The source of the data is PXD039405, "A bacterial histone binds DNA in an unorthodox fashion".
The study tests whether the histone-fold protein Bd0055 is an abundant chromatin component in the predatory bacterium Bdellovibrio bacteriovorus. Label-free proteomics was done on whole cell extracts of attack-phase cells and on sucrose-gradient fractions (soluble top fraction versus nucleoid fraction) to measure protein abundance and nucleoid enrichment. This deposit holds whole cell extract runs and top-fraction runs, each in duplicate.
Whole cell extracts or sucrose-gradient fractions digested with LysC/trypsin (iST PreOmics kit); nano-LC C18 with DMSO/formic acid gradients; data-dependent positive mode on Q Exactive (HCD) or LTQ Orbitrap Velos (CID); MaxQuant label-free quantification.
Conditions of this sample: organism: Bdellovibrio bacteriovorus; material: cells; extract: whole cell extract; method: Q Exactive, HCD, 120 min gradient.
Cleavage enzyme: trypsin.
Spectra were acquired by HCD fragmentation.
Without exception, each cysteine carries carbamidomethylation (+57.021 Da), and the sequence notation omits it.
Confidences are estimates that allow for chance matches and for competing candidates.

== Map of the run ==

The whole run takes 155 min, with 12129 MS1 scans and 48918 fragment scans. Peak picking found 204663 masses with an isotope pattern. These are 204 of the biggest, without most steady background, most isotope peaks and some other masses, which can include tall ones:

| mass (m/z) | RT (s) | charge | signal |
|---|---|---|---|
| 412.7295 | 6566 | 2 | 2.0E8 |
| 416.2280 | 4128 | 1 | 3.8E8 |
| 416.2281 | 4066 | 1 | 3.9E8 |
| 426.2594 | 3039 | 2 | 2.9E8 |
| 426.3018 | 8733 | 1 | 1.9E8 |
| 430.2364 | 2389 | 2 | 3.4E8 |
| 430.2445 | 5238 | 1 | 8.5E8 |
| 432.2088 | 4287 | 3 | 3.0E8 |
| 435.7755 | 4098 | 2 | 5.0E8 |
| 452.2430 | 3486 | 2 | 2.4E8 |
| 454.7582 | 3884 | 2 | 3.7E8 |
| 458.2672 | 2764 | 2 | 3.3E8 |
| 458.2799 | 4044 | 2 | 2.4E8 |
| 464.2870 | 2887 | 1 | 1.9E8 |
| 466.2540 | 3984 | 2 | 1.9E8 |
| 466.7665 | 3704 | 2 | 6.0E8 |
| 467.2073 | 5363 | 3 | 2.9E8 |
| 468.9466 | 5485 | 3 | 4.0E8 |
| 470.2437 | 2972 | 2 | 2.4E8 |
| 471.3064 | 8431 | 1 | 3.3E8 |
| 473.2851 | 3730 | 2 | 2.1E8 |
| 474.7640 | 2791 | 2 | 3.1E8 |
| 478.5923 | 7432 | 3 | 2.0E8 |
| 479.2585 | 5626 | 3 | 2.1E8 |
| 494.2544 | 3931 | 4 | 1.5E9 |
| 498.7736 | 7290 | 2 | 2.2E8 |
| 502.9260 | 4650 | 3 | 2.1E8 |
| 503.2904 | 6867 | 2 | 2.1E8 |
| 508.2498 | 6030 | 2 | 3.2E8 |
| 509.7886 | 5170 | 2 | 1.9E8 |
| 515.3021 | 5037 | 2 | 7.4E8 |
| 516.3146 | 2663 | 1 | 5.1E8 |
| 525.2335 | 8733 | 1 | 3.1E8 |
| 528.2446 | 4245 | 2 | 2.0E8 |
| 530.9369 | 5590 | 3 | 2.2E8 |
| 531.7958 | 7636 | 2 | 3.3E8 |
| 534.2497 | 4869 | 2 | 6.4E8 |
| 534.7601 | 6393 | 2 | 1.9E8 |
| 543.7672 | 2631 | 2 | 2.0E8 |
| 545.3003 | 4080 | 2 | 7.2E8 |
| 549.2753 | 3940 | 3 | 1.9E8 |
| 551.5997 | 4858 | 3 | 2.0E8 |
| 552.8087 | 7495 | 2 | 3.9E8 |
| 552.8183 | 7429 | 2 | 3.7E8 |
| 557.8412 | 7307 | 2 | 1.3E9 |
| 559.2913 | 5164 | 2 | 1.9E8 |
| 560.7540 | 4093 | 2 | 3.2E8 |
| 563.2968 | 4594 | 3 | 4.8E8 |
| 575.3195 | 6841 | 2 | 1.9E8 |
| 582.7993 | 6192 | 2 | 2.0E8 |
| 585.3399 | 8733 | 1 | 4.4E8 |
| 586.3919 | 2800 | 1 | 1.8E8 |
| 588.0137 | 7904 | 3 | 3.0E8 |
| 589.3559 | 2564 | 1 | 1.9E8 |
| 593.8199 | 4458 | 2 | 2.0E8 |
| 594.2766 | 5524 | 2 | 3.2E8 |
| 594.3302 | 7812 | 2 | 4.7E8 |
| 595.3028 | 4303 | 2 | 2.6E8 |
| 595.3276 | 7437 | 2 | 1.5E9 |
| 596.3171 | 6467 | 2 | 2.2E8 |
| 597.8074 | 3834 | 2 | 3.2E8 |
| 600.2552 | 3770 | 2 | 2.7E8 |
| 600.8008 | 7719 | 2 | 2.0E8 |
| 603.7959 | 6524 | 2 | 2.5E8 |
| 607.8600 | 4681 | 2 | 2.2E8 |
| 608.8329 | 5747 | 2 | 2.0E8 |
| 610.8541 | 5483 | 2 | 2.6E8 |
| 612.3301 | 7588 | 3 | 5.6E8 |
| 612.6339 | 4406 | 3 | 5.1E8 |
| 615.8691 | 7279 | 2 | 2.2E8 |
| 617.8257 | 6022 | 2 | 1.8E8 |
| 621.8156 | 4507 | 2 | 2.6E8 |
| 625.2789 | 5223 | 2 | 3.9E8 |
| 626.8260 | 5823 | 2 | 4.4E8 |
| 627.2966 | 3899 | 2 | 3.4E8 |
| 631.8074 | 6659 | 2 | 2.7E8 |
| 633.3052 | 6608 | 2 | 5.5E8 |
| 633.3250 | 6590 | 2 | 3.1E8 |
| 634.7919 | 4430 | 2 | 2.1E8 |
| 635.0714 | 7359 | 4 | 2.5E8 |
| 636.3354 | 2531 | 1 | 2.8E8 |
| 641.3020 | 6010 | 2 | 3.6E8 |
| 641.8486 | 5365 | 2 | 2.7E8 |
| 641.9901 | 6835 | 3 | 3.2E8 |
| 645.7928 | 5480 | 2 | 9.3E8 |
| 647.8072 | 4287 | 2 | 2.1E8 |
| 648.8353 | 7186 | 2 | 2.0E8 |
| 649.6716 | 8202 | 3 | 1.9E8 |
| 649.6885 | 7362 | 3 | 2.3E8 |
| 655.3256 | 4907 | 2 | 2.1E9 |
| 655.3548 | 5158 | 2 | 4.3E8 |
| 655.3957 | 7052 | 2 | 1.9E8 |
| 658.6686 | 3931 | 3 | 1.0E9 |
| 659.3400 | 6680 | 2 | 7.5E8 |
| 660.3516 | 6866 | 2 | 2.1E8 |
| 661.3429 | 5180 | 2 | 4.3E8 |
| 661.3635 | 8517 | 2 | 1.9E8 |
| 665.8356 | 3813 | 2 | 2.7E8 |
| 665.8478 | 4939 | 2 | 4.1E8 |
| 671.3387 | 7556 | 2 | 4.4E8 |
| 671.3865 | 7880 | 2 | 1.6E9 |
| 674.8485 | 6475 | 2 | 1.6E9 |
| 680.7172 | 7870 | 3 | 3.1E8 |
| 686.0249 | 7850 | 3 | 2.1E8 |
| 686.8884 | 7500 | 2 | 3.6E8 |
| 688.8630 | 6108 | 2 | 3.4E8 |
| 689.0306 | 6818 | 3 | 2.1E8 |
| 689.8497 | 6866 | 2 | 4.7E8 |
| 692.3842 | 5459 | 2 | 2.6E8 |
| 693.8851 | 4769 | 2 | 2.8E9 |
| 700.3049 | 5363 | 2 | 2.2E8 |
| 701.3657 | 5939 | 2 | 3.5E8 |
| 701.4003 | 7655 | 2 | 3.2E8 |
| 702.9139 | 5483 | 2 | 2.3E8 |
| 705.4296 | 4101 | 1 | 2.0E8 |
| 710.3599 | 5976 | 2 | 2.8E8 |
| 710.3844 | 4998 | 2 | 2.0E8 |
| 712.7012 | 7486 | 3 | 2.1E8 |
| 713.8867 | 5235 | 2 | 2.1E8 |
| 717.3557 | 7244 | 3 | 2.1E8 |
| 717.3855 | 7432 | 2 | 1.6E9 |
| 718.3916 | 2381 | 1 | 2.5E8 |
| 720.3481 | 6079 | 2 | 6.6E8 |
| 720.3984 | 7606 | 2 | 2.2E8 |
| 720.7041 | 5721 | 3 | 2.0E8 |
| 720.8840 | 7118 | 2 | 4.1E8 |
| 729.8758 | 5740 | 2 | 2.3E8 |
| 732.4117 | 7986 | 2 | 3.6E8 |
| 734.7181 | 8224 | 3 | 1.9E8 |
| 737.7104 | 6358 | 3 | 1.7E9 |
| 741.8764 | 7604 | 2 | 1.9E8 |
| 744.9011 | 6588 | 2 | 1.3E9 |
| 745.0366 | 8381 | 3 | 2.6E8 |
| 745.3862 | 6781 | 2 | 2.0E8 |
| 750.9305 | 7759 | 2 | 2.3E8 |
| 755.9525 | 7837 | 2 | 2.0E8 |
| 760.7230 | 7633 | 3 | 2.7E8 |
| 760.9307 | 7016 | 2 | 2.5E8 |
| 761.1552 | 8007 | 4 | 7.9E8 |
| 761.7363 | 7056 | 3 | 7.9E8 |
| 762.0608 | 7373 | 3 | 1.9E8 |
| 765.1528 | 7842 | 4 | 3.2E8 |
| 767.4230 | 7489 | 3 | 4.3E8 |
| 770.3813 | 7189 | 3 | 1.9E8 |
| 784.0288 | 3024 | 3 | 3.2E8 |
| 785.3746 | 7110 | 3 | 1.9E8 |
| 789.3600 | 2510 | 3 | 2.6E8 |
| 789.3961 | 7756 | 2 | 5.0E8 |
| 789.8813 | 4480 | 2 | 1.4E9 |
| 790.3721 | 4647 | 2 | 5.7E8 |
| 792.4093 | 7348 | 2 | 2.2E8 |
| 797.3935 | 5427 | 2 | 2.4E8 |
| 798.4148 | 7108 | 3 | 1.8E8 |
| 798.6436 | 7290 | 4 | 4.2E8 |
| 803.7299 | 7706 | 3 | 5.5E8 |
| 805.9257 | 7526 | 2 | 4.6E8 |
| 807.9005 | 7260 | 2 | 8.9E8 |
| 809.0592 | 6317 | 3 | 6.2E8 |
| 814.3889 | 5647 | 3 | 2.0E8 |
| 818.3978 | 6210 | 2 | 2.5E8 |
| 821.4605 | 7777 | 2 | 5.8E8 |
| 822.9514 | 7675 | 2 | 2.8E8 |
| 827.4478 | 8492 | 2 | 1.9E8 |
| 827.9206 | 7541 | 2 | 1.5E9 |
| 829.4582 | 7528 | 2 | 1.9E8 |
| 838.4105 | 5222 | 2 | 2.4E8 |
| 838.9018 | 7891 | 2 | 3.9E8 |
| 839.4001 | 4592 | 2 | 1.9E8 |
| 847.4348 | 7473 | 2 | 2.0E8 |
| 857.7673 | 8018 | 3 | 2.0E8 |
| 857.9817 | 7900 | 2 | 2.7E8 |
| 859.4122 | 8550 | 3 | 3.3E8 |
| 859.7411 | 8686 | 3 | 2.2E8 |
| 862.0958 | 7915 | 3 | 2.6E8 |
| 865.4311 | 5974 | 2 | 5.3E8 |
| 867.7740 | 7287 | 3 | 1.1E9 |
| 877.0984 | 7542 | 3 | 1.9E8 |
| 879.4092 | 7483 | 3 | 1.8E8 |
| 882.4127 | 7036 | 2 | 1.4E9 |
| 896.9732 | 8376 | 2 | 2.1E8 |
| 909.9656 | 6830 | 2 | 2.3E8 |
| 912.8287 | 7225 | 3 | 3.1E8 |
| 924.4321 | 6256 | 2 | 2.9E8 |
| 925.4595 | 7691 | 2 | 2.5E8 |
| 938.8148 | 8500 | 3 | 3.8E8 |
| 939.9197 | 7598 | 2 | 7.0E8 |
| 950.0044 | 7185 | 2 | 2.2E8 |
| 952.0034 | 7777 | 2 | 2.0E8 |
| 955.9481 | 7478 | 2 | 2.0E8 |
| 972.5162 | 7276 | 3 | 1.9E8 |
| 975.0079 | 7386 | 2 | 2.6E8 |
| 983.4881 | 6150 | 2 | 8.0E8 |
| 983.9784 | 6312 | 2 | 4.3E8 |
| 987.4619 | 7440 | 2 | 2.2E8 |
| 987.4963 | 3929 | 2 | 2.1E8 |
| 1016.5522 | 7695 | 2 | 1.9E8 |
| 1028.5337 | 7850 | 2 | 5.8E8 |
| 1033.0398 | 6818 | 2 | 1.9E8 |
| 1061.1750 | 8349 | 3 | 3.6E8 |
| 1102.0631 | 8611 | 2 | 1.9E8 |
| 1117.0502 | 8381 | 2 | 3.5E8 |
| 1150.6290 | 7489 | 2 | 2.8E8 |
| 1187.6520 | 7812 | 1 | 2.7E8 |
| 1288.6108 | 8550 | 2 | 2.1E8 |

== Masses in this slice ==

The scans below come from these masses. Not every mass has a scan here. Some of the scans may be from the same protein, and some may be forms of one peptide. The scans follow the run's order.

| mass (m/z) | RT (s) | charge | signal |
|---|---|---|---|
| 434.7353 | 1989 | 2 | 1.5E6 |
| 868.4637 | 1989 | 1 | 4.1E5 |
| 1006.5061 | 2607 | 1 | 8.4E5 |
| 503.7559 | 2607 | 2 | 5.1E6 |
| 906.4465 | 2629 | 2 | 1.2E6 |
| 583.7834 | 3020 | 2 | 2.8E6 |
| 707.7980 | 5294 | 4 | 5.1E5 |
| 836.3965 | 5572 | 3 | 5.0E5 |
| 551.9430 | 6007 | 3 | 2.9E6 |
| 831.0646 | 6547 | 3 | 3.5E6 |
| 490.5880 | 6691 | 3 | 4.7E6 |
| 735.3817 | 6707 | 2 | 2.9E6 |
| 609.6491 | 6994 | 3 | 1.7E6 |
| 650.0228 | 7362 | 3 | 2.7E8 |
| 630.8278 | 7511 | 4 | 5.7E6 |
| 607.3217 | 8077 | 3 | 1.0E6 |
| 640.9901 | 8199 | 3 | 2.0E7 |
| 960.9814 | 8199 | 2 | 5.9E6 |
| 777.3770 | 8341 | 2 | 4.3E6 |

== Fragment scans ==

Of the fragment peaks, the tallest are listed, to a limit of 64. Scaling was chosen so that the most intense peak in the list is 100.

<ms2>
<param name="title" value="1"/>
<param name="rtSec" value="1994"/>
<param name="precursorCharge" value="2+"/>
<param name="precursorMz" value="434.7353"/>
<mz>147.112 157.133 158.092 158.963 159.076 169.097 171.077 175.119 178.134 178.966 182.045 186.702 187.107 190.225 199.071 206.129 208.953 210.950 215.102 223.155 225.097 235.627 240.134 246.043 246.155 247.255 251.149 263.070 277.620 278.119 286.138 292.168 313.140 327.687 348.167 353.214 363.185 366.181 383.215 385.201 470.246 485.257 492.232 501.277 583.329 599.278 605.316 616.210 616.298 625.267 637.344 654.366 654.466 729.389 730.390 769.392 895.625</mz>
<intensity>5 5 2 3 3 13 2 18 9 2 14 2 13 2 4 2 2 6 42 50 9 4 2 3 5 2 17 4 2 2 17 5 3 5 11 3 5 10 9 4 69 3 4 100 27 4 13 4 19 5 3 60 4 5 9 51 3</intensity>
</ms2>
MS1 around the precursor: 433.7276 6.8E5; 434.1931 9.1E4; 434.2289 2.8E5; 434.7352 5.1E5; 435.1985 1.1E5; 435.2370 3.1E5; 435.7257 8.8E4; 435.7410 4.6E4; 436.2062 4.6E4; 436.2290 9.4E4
Peptide call: VDAISHAR
Reliability: high, 99%
Protein: Alpha-amylase (malA, Q6MKU9)
Labelled peaks:
470.246	y4
654.366	y6
769.392	y7
215.102	b2
583.329	y5
175.119	y1
286.138	b3
187.107	a2
225.097	int. SH
383.215	y3
292.168	y5++
327.687	y6++
246.155	y2
235.627	y4++
385.201	y7++
637.344	y6-NH3
158.092	y1-NH3

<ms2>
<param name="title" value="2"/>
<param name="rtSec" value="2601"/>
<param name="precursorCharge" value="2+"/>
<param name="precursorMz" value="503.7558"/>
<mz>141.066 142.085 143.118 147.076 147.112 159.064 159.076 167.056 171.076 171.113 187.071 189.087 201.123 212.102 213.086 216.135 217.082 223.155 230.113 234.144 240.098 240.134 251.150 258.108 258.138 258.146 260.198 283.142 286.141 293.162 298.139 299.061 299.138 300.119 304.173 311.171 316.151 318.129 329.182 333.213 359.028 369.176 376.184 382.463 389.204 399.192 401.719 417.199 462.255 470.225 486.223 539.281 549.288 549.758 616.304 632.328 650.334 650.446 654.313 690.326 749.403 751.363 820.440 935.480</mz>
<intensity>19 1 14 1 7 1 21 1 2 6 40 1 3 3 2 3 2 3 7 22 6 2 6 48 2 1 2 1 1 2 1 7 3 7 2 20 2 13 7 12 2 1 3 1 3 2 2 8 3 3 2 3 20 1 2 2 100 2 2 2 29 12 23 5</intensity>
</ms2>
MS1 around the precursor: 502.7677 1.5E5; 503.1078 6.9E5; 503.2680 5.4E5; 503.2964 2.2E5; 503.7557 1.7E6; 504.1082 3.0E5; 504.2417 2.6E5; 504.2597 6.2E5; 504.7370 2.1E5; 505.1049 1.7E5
Peptide call: ADAVTSEVSK
Reliability: high, 99%
Protein: Putative phosphoenolpyruvate carboxylase (Bd1052, Q6MP17)
Labelled peaks:
650.334	y6
258.108	b3
187.071	b2
749.403	y7
820.440	y8
234.144	y2
159.076	a2
549.288	y5
143.118	int. AV-CO
318.129	int. TSE
333.213	y3
417.199	int. VTSE
230.113	a3
300.119	int. TSE-H2O
147.112	y1
171.113	int. AV
240.098	b3-H2O
462.255	y4
201.123	int. VT
216.135	y2-H2O
401.719	y8-H2O++
632.328	y6-H2O
316.151	int. SEV
171.076	int. TS-H2O
217.082	int. SE
286.141	int. DAV
298.139	int. SEV-H2O
189.087	int. TS

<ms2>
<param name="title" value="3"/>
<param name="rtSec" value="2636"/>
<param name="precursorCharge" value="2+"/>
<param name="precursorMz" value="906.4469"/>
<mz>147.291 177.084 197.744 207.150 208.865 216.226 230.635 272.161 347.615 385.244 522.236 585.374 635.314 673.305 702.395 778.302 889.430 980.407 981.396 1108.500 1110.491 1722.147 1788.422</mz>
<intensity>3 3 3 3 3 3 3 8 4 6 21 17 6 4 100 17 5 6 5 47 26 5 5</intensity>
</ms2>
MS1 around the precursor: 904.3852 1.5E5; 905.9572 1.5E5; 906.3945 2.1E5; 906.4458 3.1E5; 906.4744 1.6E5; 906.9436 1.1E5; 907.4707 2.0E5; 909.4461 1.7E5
Peptide call: unknown

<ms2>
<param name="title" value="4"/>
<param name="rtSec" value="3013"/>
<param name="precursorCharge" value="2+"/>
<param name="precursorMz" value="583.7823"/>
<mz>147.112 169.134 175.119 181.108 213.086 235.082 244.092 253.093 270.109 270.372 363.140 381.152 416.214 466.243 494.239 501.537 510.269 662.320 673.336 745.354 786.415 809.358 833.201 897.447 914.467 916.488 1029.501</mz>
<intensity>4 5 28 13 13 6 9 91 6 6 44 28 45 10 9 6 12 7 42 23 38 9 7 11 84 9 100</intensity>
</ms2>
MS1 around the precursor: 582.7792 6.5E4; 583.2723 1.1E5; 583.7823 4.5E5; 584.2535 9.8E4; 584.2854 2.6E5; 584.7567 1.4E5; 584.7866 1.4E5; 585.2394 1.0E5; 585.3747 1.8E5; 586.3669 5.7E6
Peptide call: HDQIYAYTR
Reliability: high, 99%
Protein: Alpha-amylase (malA, Q6MKU9)
Labelled peaks:
1029.501	y8
253.093	b2
914.467	y7
363.140	b3-H2O
673.336	y5
786.415	y6
381.152	b3
175.119	y1
510.269	y4
897.447	y7-NH3
466.243	a4
494.239	b4
244.092	int. DQ
235.082	b2-H2O

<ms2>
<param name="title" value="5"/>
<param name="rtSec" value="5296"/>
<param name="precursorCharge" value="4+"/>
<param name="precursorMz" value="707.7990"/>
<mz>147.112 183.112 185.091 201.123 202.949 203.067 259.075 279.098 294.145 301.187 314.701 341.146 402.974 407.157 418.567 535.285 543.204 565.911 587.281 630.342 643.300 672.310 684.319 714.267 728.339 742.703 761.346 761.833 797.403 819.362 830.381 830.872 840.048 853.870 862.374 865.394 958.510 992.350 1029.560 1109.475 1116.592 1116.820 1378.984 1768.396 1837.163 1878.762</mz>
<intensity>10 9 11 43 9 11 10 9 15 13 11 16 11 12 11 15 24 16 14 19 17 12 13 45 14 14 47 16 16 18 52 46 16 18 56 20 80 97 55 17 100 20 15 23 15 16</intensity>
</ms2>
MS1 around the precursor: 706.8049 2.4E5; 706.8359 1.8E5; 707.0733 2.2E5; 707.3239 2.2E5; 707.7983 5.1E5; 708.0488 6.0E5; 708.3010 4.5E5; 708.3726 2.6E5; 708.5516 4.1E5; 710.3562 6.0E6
Peptide call: SPQDDNGYDISDYQDIHHEFGTM(ox)K
Reliability: fairly high, 90%
Protein: Alpha-amylase (malA, Q6MKU9)
Labelled peaks:
992.350	b9
862.374	y14++
761.346	y12++
714.267	b7
543.204	b5
865.394	y7
853.870	y14-NH3++
341.146	int. PQD
535.285	y5-CH4SO
294.145	y2
728.339	y6
407.157	int. DYQ
185.091	b2
147.112	y1

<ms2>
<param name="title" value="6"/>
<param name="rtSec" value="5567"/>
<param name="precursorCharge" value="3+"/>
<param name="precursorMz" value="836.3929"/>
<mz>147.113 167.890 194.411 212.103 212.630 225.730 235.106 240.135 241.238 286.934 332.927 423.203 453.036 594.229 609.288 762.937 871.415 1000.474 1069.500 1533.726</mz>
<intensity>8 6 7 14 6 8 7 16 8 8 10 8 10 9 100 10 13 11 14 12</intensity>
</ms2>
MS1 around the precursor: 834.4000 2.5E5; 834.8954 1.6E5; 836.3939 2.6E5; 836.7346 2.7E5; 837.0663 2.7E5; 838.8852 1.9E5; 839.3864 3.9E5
Peptide call: KEPGLADM(ox)PNPNNLEYVPSYDK
Reliability: low, 60%
Protein: Alpha-amylase (malA, Q6MKU9), if the peptide is right
Labelled peaks:
609.288	y5
240.135	b2-H2O
212.103	int. PN
1069.500	b10
871.415	y7
147.113	y1

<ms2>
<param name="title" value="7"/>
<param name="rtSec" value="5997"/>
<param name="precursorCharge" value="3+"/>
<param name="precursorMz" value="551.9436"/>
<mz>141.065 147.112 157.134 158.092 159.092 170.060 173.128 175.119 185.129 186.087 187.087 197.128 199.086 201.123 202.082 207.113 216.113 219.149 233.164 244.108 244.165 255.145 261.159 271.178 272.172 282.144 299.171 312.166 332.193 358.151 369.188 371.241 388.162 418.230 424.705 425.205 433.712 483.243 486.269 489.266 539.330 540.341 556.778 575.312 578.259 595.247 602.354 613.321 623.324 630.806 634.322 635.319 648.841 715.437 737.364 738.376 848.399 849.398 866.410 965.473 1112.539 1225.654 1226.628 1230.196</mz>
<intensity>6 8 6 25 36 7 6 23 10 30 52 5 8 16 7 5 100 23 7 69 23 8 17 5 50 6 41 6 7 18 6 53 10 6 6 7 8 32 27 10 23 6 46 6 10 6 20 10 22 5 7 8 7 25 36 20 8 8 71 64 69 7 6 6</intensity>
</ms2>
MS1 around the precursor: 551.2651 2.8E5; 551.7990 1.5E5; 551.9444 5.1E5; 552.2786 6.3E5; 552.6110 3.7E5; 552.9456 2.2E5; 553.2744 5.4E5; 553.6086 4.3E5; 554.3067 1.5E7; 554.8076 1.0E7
Peptide call: GWNALFVENHDVPR
Reliability: high, 99%
Protein: Alpha-amylase (malA, Q6MKU9)
Labelled peaks:
216.113	a2
866.410	y7
1112.539	y9
244.108	b2
965.473	y8
371.241	y3
272.172	y2
556.778	y9++
299.171	int. NAL
159.092	Imm-W
737.364	y6
483.243	y8++
186.087	int. NA
486.269	y4
158.092	y1-NH3
175.119	y1
623.324	y5
358.151	b3
261.159	int. LF
613.321	y10++
185.129	int. AL
849.398	y7-NH3
433.712	y7++
848.399	y7-H2O
255.145	y2-NH3
648.841	y11++
233.164	int. LF-CO
312.166	y5++
157.134	int. AL-CO
424.705	y7-H2O++
369.188	y6++
197.128	int. VP
Probable co-eluting peptide: NSWLLAAAEK, 2+, precursor 551.80. Ions: y1 147.112, b2 202.082, b3 388.162, y4 418.230, y5 489.266, y6 602.354, y7 715.437

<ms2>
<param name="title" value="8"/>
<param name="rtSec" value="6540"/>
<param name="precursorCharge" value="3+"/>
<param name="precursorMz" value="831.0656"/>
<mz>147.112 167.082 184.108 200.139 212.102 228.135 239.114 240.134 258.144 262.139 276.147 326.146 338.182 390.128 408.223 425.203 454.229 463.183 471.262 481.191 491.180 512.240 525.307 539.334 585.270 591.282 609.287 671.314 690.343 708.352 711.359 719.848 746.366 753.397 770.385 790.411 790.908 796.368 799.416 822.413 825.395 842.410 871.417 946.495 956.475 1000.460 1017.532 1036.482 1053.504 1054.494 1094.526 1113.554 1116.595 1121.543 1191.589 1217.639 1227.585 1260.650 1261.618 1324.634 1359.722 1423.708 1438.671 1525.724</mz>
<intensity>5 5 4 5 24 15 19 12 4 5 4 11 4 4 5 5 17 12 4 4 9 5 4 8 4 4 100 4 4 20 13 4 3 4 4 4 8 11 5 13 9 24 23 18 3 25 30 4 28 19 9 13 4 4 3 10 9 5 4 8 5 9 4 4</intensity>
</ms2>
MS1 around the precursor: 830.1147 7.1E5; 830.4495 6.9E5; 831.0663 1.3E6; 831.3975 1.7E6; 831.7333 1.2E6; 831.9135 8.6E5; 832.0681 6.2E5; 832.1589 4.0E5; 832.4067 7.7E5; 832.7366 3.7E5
Peptide call: KEPGLADMPNPNNLEYVPSYDK
Reliability: high, 99%
Protein: Alpha-amylase (malA, Q6MKU9)
Labelled peaks:
609.287	y5
1053.504	b10
1000.460	y8
842.410	b8
212.102	int. PN
871.417	y7
708.352	y6
454.229	int. PGLAD
228.135	int. NL
711.359	b7
1113.554	y9
240.134	b2-H2O
463.183	int. PSYD
326.146	int. NPN
1227.585	y10
825.395	y14++
262.139	y2
147.112	y1
512.240	y4
425.203	y3
200.139	int. NL-CO
258.144	b2
591.282	y5-H2O
525.307	b5
671.314	y11++
719.848	y12++
1036.482	b10-NH3
1438.671	y12
184.108	int. PN-CO
690.343	y6-H2O
585.270	int. PGLADM
746.366	b14++

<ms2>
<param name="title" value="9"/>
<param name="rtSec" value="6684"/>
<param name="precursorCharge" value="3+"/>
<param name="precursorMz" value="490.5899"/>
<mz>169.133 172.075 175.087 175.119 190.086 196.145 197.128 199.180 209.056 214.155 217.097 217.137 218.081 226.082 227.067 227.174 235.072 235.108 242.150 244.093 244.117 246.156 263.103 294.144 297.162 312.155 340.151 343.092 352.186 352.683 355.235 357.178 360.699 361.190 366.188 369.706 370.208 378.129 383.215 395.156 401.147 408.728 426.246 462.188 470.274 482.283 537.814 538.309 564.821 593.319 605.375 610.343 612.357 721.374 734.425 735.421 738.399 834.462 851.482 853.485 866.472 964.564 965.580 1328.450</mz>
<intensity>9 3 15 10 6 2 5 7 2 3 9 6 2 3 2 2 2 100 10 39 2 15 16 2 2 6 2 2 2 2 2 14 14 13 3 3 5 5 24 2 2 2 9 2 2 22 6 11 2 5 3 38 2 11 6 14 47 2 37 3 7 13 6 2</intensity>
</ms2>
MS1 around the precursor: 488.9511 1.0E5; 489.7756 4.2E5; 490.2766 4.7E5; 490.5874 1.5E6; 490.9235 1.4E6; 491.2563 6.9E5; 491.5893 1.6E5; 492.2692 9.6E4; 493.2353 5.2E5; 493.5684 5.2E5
Peptide call: DFDQLLQQVHAR
Reliability: high, 99%
Protein: Alpha-amylase (malA, Q6MKU9)
Labelled peaks:
235.108	a2
738.399	y6
244.093	int. DQ
610.343	y5
851.482	y7
383.215	y3
482.283	y4
263.103	b2
246.156	y2
357.178	int. DQL
964.564	y8
361.190	y6-NH3++
721.374	y6-NH3
538.309	y9-NH3++
175.119	y1
242.150	int. QL
426.246	y7++
199.180	int. LL-CO
378.129	b3
593.319	y5-NH3
370.208	int. LQQ
366.188	y3-NH3
369.706	y6++
214.155	int. QL-CO
355.235	int. QLL
297.162	y5-NH3++
834.462	y7-NH3
227.174	int. LL

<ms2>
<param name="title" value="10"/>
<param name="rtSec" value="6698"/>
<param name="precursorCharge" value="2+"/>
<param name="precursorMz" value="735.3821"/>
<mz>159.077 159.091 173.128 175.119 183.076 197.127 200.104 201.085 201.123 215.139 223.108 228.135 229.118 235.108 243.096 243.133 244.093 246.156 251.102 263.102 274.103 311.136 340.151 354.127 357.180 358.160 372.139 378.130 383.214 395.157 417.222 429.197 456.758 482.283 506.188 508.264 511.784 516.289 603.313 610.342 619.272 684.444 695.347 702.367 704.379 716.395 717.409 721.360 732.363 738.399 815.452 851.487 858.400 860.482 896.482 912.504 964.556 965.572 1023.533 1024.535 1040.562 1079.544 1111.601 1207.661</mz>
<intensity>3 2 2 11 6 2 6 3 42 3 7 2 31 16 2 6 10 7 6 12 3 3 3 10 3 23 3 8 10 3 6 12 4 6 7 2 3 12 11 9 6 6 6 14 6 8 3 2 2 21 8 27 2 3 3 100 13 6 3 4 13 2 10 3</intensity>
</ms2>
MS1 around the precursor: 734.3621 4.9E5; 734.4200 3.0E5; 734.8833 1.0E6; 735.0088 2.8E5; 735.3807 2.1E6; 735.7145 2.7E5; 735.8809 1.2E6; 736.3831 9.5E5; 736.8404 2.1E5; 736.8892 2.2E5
The same neutral mass as scan 9, in a different charge state and at about the same time. Recurring here: that scan's y1, y2, y3, y4, y5, y6, y7 and y8.
Peptide call: DFDQLLQQVHAR
Reliability: high, 99%
Protein: Alpha-amylase (malA, Q6MKU9)
Labelled peaks:
851.487	y7
738.399	y6
235.108	a2
964.556	y8
263.102	b2
175.119	y1
383.214	y3
610.342	y5
378.130	b3
246.156	y2
506.188	b4
482.283	y4
619.272	b5
1207.661	y10
732.363	b6
Probable co-eluting peptide: DLEAQPLWVNQR, 2+, precursor 734.88. Ions: b2 229.118, b3 358.160, y3 417.222, b4 429.197, y4 516.289, y5 702.367, y6 815.452, y7 912.504, y8 1040.562, y9 1111.601

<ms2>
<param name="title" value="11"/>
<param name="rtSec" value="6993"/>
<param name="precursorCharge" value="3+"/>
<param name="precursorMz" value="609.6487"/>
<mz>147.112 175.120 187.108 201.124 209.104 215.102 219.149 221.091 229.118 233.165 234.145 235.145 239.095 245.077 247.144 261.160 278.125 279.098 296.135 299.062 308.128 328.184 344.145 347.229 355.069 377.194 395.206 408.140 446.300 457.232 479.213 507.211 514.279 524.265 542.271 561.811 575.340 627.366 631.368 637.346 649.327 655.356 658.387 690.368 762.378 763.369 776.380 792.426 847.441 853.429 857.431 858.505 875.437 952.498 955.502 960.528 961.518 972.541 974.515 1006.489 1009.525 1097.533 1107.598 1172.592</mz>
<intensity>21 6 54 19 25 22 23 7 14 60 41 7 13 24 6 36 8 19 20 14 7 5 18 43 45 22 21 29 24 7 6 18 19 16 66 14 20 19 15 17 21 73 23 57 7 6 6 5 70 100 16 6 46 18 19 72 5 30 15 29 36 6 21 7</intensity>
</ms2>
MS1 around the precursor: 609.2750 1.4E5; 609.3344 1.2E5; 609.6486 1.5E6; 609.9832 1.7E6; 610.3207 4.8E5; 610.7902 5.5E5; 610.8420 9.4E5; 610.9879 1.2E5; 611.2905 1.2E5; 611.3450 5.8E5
Peptide call: AHSVFIYGVYDEVLSK
Reliability: high, 98%
Protein: Alpha-amylase (malA, Q6MKU9)
Labelled peaks:
853.429	y7
655.356	b6
847.441	a8
542.271	b5
233.165	int. FI-CO
690.368	y6
187.108	int. SV
875.437	b8
347.229	y3
234.145	y2
1009.525	y9
261.160	int. FI
408.140	int. YDE
209.104	b2
245.077	int. DE
446.300	y4
219.149	int. VF-CO
377.194	b4-H2O
147.112	y1
395.206	b4
296.135	b3
575.340	y5
279.098	int. YD
627.366	a6
514.279	a5
201.124	int. LS
507.211	int. VYDE
952.498	y8
344.145	int. DEV
637.346	b6-H2O
524.265	b5-H2O
857.431	b8-H2O
974.515	b9
229.118	int. EV
278.125	b3-H2O
457.232	int. DEVL
1172.592	y10
221.091	int. YG
247.144	int. VF
328.184	b6++

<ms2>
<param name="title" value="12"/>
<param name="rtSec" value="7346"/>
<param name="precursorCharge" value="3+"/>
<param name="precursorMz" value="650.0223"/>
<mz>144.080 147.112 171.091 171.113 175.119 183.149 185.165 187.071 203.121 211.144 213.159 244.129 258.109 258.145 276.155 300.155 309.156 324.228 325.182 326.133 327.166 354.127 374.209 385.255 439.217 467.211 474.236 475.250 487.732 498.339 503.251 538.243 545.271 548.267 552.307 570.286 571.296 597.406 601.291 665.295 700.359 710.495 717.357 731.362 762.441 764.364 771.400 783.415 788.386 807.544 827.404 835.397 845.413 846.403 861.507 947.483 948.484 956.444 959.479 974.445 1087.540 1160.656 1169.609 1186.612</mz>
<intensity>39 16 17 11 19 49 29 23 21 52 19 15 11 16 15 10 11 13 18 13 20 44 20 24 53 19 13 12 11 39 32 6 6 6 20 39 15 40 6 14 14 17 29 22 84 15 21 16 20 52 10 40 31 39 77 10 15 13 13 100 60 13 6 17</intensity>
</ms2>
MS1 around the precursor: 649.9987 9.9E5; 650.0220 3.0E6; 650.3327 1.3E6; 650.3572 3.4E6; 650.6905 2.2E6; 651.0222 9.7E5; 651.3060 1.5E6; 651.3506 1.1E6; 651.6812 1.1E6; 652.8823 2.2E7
Peptide call: KDPTQFAGEIVLPLYEK
Reliability: medium, 75%
Lower-ranked matches: KDPTQFAGELVLPLYEK [very low, 25%]
Leucine and isoleucine cannot be told apart here.
Protein: Putative phosphoenolpyruvate carboxylase (Bd1052, Q6MP17)
Labelled peaks (first sequence):
974.445	b9
762.441	y6
861.507	y7
1087.540	b10
439.217	y3
211.144	int. LP
183.149	int. LP-CO
570.286	b5
503.251	int. PLYE
845.413	b8
185.165	int. IV-CO
717.357	b6
187.071	int. GE
374.209	int. PLY
788.386	b7
552.307	y4
327.166	int. PTQ
213.159	int. IV
325.182	y5++
171.091	b3++
1186.612	b11
147.112	y1
258.145	y2-H2O
244.129	b2
276.155	y2
474.236	int. PTQF
956.444	b9-H2O
324.228	int. LPL
1160.656	y10
487.732	b9++
309.156	int. PTQ-H2O
258.109	int. AGE
300.155	int. GEI
827.404	b8-H2O
545.271	int. PTQFA

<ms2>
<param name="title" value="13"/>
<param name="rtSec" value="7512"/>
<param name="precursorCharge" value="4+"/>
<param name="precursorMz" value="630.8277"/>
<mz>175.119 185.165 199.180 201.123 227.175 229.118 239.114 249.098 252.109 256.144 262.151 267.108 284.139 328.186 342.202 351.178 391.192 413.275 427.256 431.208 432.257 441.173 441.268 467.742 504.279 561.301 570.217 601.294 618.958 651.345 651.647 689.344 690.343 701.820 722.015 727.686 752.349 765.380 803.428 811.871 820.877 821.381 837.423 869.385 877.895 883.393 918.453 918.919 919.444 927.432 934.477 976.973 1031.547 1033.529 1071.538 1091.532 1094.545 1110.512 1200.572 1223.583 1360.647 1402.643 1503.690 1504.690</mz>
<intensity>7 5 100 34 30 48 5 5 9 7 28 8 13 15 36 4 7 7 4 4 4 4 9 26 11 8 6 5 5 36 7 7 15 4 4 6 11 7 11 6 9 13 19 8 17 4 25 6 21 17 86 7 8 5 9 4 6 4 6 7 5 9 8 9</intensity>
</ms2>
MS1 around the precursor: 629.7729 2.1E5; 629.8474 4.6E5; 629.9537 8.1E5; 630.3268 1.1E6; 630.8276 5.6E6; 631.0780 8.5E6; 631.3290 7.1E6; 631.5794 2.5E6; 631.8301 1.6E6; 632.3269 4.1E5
Peptide call: LIIDLVVNHTSDEHPWFIESR
Reliability: high, 99%
Protein: Alpha-amylase (malA, Q6MKU9)
Labelled peaks:
199.180	a2
934.477	y7
229.118	int. ID
651.345	y5
342.202	int. IID
201.123	int. ID-CO
227.175	b2
262.151	y2
467.742	y7++
837.423	y6
877.895	y14++
927.432	y15++
328.186	int. DLV
821.381	y13++ 13C
284.139	int. PW
504.279	y4
752.349	y12++
441.268	int. IDLV
252.109	int. NH
1504.690	y12 13C
1071.538	y8
820.877	y13++
1402.643	y11
267.108	int. EH
869.385	y14-NH3++
1503.690	y12
391.192	y3
256.144	int. PW-CO
175.119	y1
651.647	y16+++
765.380	y19+++
976.973	y16++
689.344	y17+++
918.919	y15-NH3++
727.686	y18+++
1200.572	y9
811.871	y13-H2O++
249.098	int. EH-H2O
239.114	int. HT
431.208	int. PWF
441.173	int. HTSD
351.178	int. VNH
701.820	y11++
427.256	int. DLVV

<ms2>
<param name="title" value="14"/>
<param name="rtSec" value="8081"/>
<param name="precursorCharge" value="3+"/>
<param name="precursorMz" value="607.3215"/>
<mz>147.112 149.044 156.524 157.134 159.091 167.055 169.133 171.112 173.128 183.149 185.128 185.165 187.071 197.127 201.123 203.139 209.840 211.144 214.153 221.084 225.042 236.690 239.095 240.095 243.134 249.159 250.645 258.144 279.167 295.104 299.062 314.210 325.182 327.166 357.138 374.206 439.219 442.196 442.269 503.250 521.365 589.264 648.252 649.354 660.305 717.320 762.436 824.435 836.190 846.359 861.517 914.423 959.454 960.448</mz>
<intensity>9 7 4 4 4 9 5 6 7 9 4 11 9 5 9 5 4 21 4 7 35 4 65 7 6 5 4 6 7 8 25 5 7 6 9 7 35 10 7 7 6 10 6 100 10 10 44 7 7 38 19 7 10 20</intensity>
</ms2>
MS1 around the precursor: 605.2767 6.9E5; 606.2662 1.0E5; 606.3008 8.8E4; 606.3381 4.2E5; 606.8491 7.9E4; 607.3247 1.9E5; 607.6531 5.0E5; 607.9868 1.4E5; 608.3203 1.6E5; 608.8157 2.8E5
Peptide call: DPTQFAGEIVLPLYEK
Reliability: medium, 75%
Lower-ranked matches: DPTQFAGELVLPLYEK [very low, 25%]
Leucine and isoleucine cannot be told apart here.
Protein: Putative phosphoenolpyruvate carboxylase (Bd1052, Q6MP17)
Labelled peaks (first sequence):
649.354	y5
762.436	y6
846.359	b8
439.219	y3
211.144	int. LP
861.517	y7
717.320	b7
660.305	b6
959.454	b9
442.196	b4
589.264	b5
147.112	y1
183.149	int. LP-CO
187.071	int. GE
325.182	y5++
374.206	int. PLY
503.250	int. PLYE
327.166	int. PTQ
258.144	y2-H2O
243.134	int. EI

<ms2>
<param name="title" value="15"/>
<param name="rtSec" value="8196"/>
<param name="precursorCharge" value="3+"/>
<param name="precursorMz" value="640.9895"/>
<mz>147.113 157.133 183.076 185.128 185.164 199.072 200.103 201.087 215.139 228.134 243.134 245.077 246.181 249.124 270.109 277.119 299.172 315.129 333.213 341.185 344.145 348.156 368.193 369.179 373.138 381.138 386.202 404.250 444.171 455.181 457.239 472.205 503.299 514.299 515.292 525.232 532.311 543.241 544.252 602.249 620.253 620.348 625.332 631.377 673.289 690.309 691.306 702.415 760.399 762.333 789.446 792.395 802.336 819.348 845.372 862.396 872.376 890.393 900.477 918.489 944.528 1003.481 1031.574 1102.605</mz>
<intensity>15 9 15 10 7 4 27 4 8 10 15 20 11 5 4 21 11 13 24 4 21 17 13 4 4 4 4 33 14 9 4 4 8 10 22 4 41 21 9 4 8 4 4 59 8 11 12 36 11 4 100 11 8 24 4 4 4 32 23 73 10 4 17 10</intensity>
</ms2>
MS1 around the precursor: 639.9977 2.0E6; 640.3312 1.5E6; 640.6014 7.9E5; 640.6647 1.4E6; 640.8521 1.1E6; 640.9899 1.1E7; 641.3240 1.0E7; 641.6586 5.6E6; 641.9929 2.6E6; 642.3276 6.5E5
Peptide call: AQDEVFEALESAVQASVK
Reliability: high, 99%
Protein: Putative phosphoenolpyruvate carboxylase (Bd1052, Q6MP17)
Labelled peaks:
789.446	y8
918.489	y9
631.377	y6
532.311	y5
702.415	y7
404.250	y4
890.393	b8
200.103	b2
819.348	b7
333.213	y3
900.477	y9-H2O
543.241	b5
277.119	int. FE
344.145	int. DEV
245.077	int. DE
348.156	int. FEA
1031.574	y10
147.113	y1
243.134	int. LE
183.076	b2-NH3
444.171	b4
315.129	b3
690.309	b6
246.181	y2
299.172	int. AVQ
228.134	int. VQ
1102.605	y11
514.299	y5-H2O
185.128	int. AL
157.133	int. AL-CO
215.139	int. LE-CO
673.289	b6-NH3
249.124	int. FE-CO
1003.481	b9
386.202	int. SAVQ
201.087	int. EA
373.138	int. QDE
525.232	b5-H2O
862.396	a8
472.205	int. QDEV
872.376	b8-H2O

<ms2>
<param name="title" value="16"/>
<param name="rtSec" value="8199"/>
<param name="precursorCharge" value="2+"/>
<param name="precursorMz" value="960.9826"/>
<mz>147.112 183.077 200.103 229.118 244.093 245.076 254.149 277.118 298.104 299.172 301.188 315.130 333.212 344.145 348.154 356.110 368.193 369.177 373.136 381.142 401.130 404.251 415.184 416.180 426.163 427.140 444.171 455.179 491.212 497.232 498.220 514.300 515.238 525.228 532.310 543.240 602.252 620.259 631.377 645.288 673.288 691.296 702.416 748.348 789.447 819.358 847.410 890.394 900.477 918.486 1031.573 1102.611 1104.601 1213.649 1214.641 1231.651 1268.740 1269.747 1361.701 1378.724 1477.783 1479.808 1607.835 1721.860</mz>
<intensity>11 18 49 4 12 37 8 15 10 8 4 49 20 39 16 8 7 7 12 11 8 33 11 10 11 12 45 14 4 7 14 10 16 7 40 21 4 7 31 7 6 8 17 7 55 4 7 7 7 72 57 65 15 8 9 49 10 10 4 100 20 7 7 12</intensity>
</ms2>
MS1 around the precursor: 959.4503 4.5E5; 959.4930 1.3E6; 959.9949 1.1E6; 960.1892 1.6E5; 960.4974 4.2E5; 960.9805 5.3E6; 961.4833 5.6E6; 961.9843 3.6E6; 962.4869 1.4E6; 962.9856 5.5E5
The same neutral mass as scan 15, at another charge and at about the same time. The peaks in common include scan 15's y4, y5, y6, y7, y8, y9, y10 and y11.
Peptide call: AQDEVFEALESAVQASVK
Reliability: high, 99%
Protein: Putative phosphoenolpyruvate carboxylase (Bd1052, Q6MP17)
Labelled peaks:
1378.724	y13
918.486	y9
1102.611	y11
1031.573	y10
789.447	y8
200.103	b2
1231.651	y12
315.130	b3
444.171	b4
532.310	y5
344.145	int. DEV
245.076	int. DE
404.251	y4
631.377	y6
543.240	b5
1477.783	y14
333.212	y3
183.077	b2-NH3
702.416	y7
348.154	int. FEA
277.118	int. FE
373.136	int. QDE
1721.860	y16
244.093	int. QD
426.163	b4-H2O
147.112	y1
298.104	b3-NH3
514.300	y5-H2O
416.180	a4
1213.649	y12-H2O
299.172	int. AVQ
900.477	y9-H2O
525.228	b5-H2O
890.394	b8
673.288	b6-NH3
1361.701	y13-NH3
229.118	int. EV
491.212	int. DEVF
819.358	b7

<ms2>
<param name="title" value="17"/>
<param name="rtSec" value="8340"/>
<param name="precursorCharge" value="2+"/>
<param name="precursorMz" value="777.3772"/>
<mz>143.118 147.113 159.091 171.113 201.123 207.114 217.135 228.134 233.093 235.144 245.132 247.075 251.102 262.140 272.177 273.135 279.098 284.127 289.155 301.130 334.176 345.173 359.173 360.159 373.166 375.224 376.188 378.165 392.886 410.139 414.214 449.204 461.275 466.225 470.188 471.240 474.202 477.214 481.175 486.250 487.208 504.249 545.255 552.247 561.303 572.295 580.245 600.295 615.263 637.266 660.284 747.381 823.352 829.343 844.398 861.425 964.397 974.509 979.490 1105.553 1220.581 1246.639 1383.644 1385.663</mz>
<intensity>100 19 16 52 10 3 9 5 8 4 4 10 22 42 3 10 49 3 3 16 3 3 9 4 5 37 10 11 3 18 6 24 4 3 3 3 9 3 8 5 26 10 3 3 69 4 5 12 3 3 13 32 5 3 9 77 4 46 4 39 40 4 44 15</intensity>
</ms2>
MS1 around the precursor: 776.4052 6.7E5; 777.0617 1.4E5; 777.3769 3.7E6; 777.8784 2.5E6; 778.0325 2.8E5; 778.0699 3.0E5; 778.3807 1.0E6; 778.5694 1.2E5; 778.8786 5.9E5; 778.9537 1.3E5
Peptide call: AVYDMINWWLDK
Reliability: high, 99%
Protein: Alpha-amylase (malA, Q6MKU9)
Labelled peaks:
143.118	a2
861.425	y6
561.303	y4
171.113	b2
279.098	int. YD
974.509	y7
1383.644	y10
262.140	y2
1220.581	y9
1105.553	y8
375.224	y3
747.381	y5
487.208	int. NWW
449.204	b4
251.102	int. YD-CO
147.113	y1
410.139	int. YDM
301.130	int. NW
159.091	Imm-W
600.295	int. INWW
378.165	int. VYD
247.075	int. DM
273.135	int. NW-CO
217.135	int. MI-CO
359.173	int. MIN
844.398	y6-NH3
474.202	int. DMIN
414.214	int. INW
580.245	b5
228.134	int. IN
373.166	int. WW
486.250	int. WWL
245.132	int. MI
360.159	int. DMI
552.247	a5
545.255	int. MINW
334.176	b3
345.173	int. WW-CO

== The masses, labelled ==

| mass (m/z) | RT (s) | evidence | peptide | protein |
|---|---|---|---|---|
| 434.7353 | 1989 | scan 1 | VDAISHAR | malA |
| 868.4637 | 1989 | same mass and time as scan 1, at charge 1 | VDAISHAR | malA |
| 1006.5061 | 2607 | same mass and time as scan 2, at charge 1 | ADAVTSEVSK | Putative phosphoenolpyruvate carboxylase (Q6MP17) |
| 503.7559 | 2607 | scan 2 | ADAVTSEVSK | Putative phosphoenolpyruvate carboxylase (Q6MP17) |
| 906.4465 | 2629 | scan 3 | unknown | - |
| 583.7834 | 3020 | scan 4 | HDQIYAYTR | malA |
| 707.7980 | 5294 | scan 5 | SPQDDNGYDISDYQDIHHEFGTM(ox)K | malA |
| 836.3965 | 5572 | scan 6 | KEPGLADM(ox)PNPNNLEYVPSYDK (uncertain) | malA, if the peptide is right |
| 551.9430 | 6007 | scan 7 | GWNALFVENHDVPR | malA |
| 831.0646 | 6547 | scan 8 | KEPGLADMPNPNNLEYVPSYDK | malA |
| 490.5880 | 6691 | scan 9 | DFDQLLQQVHAR | malA |
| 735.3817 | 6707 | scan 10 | DFDQLLQQVHAR | malA |
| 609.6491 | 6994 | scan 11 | AHSVFIYGVYDEVLSK | malA |
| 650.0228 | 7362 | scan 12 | KDPTQFAGEIVLPLYEK (I or L uncertain) | Putative phosphoenolpyruvate carboxylase (Q6MP17) |
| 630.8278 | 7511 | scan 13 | LIIDLVVNHTSDEHPWFIESR | malA |
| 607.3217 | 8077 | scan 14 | DPTQFAGEIVLPLYEK (I or L uncertain) | Putative phosphoenolpyruvate carboxylase (Q6MP17) |
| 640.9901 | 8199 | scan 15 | AQDEVFEALESAVQASVK | Putative phosphoenolpyruvate carboxylase (Q6MP17) |
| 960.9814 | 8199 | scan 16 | AQDEVFEALESAVQASVK | Putative phosphoenolpyruvate carboxylase (Q6MP17) |
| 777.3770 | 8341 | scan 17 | AVYDMINWWLDK | malA |

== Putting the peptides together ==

- Scans 1, 4, 5, 7, 8, 9, 10, 11, 13 and 17: 9 peptides of Alpha-amylase (malA, Q6MKU9). These scans cover residues 59-94, 98-118, 183-194, 201-230, 319-332 and 472-496 of its 557 residues. Scan 6 may belong here too.
- Scans 2, 12, 14, 15 and 16: 4 peptides of Putative phosphoenolpyruvate carboxylase (Bd1052, Q6MP17). These scans cover residues 21-30, 55-72 and 92-108 of its 144 residues.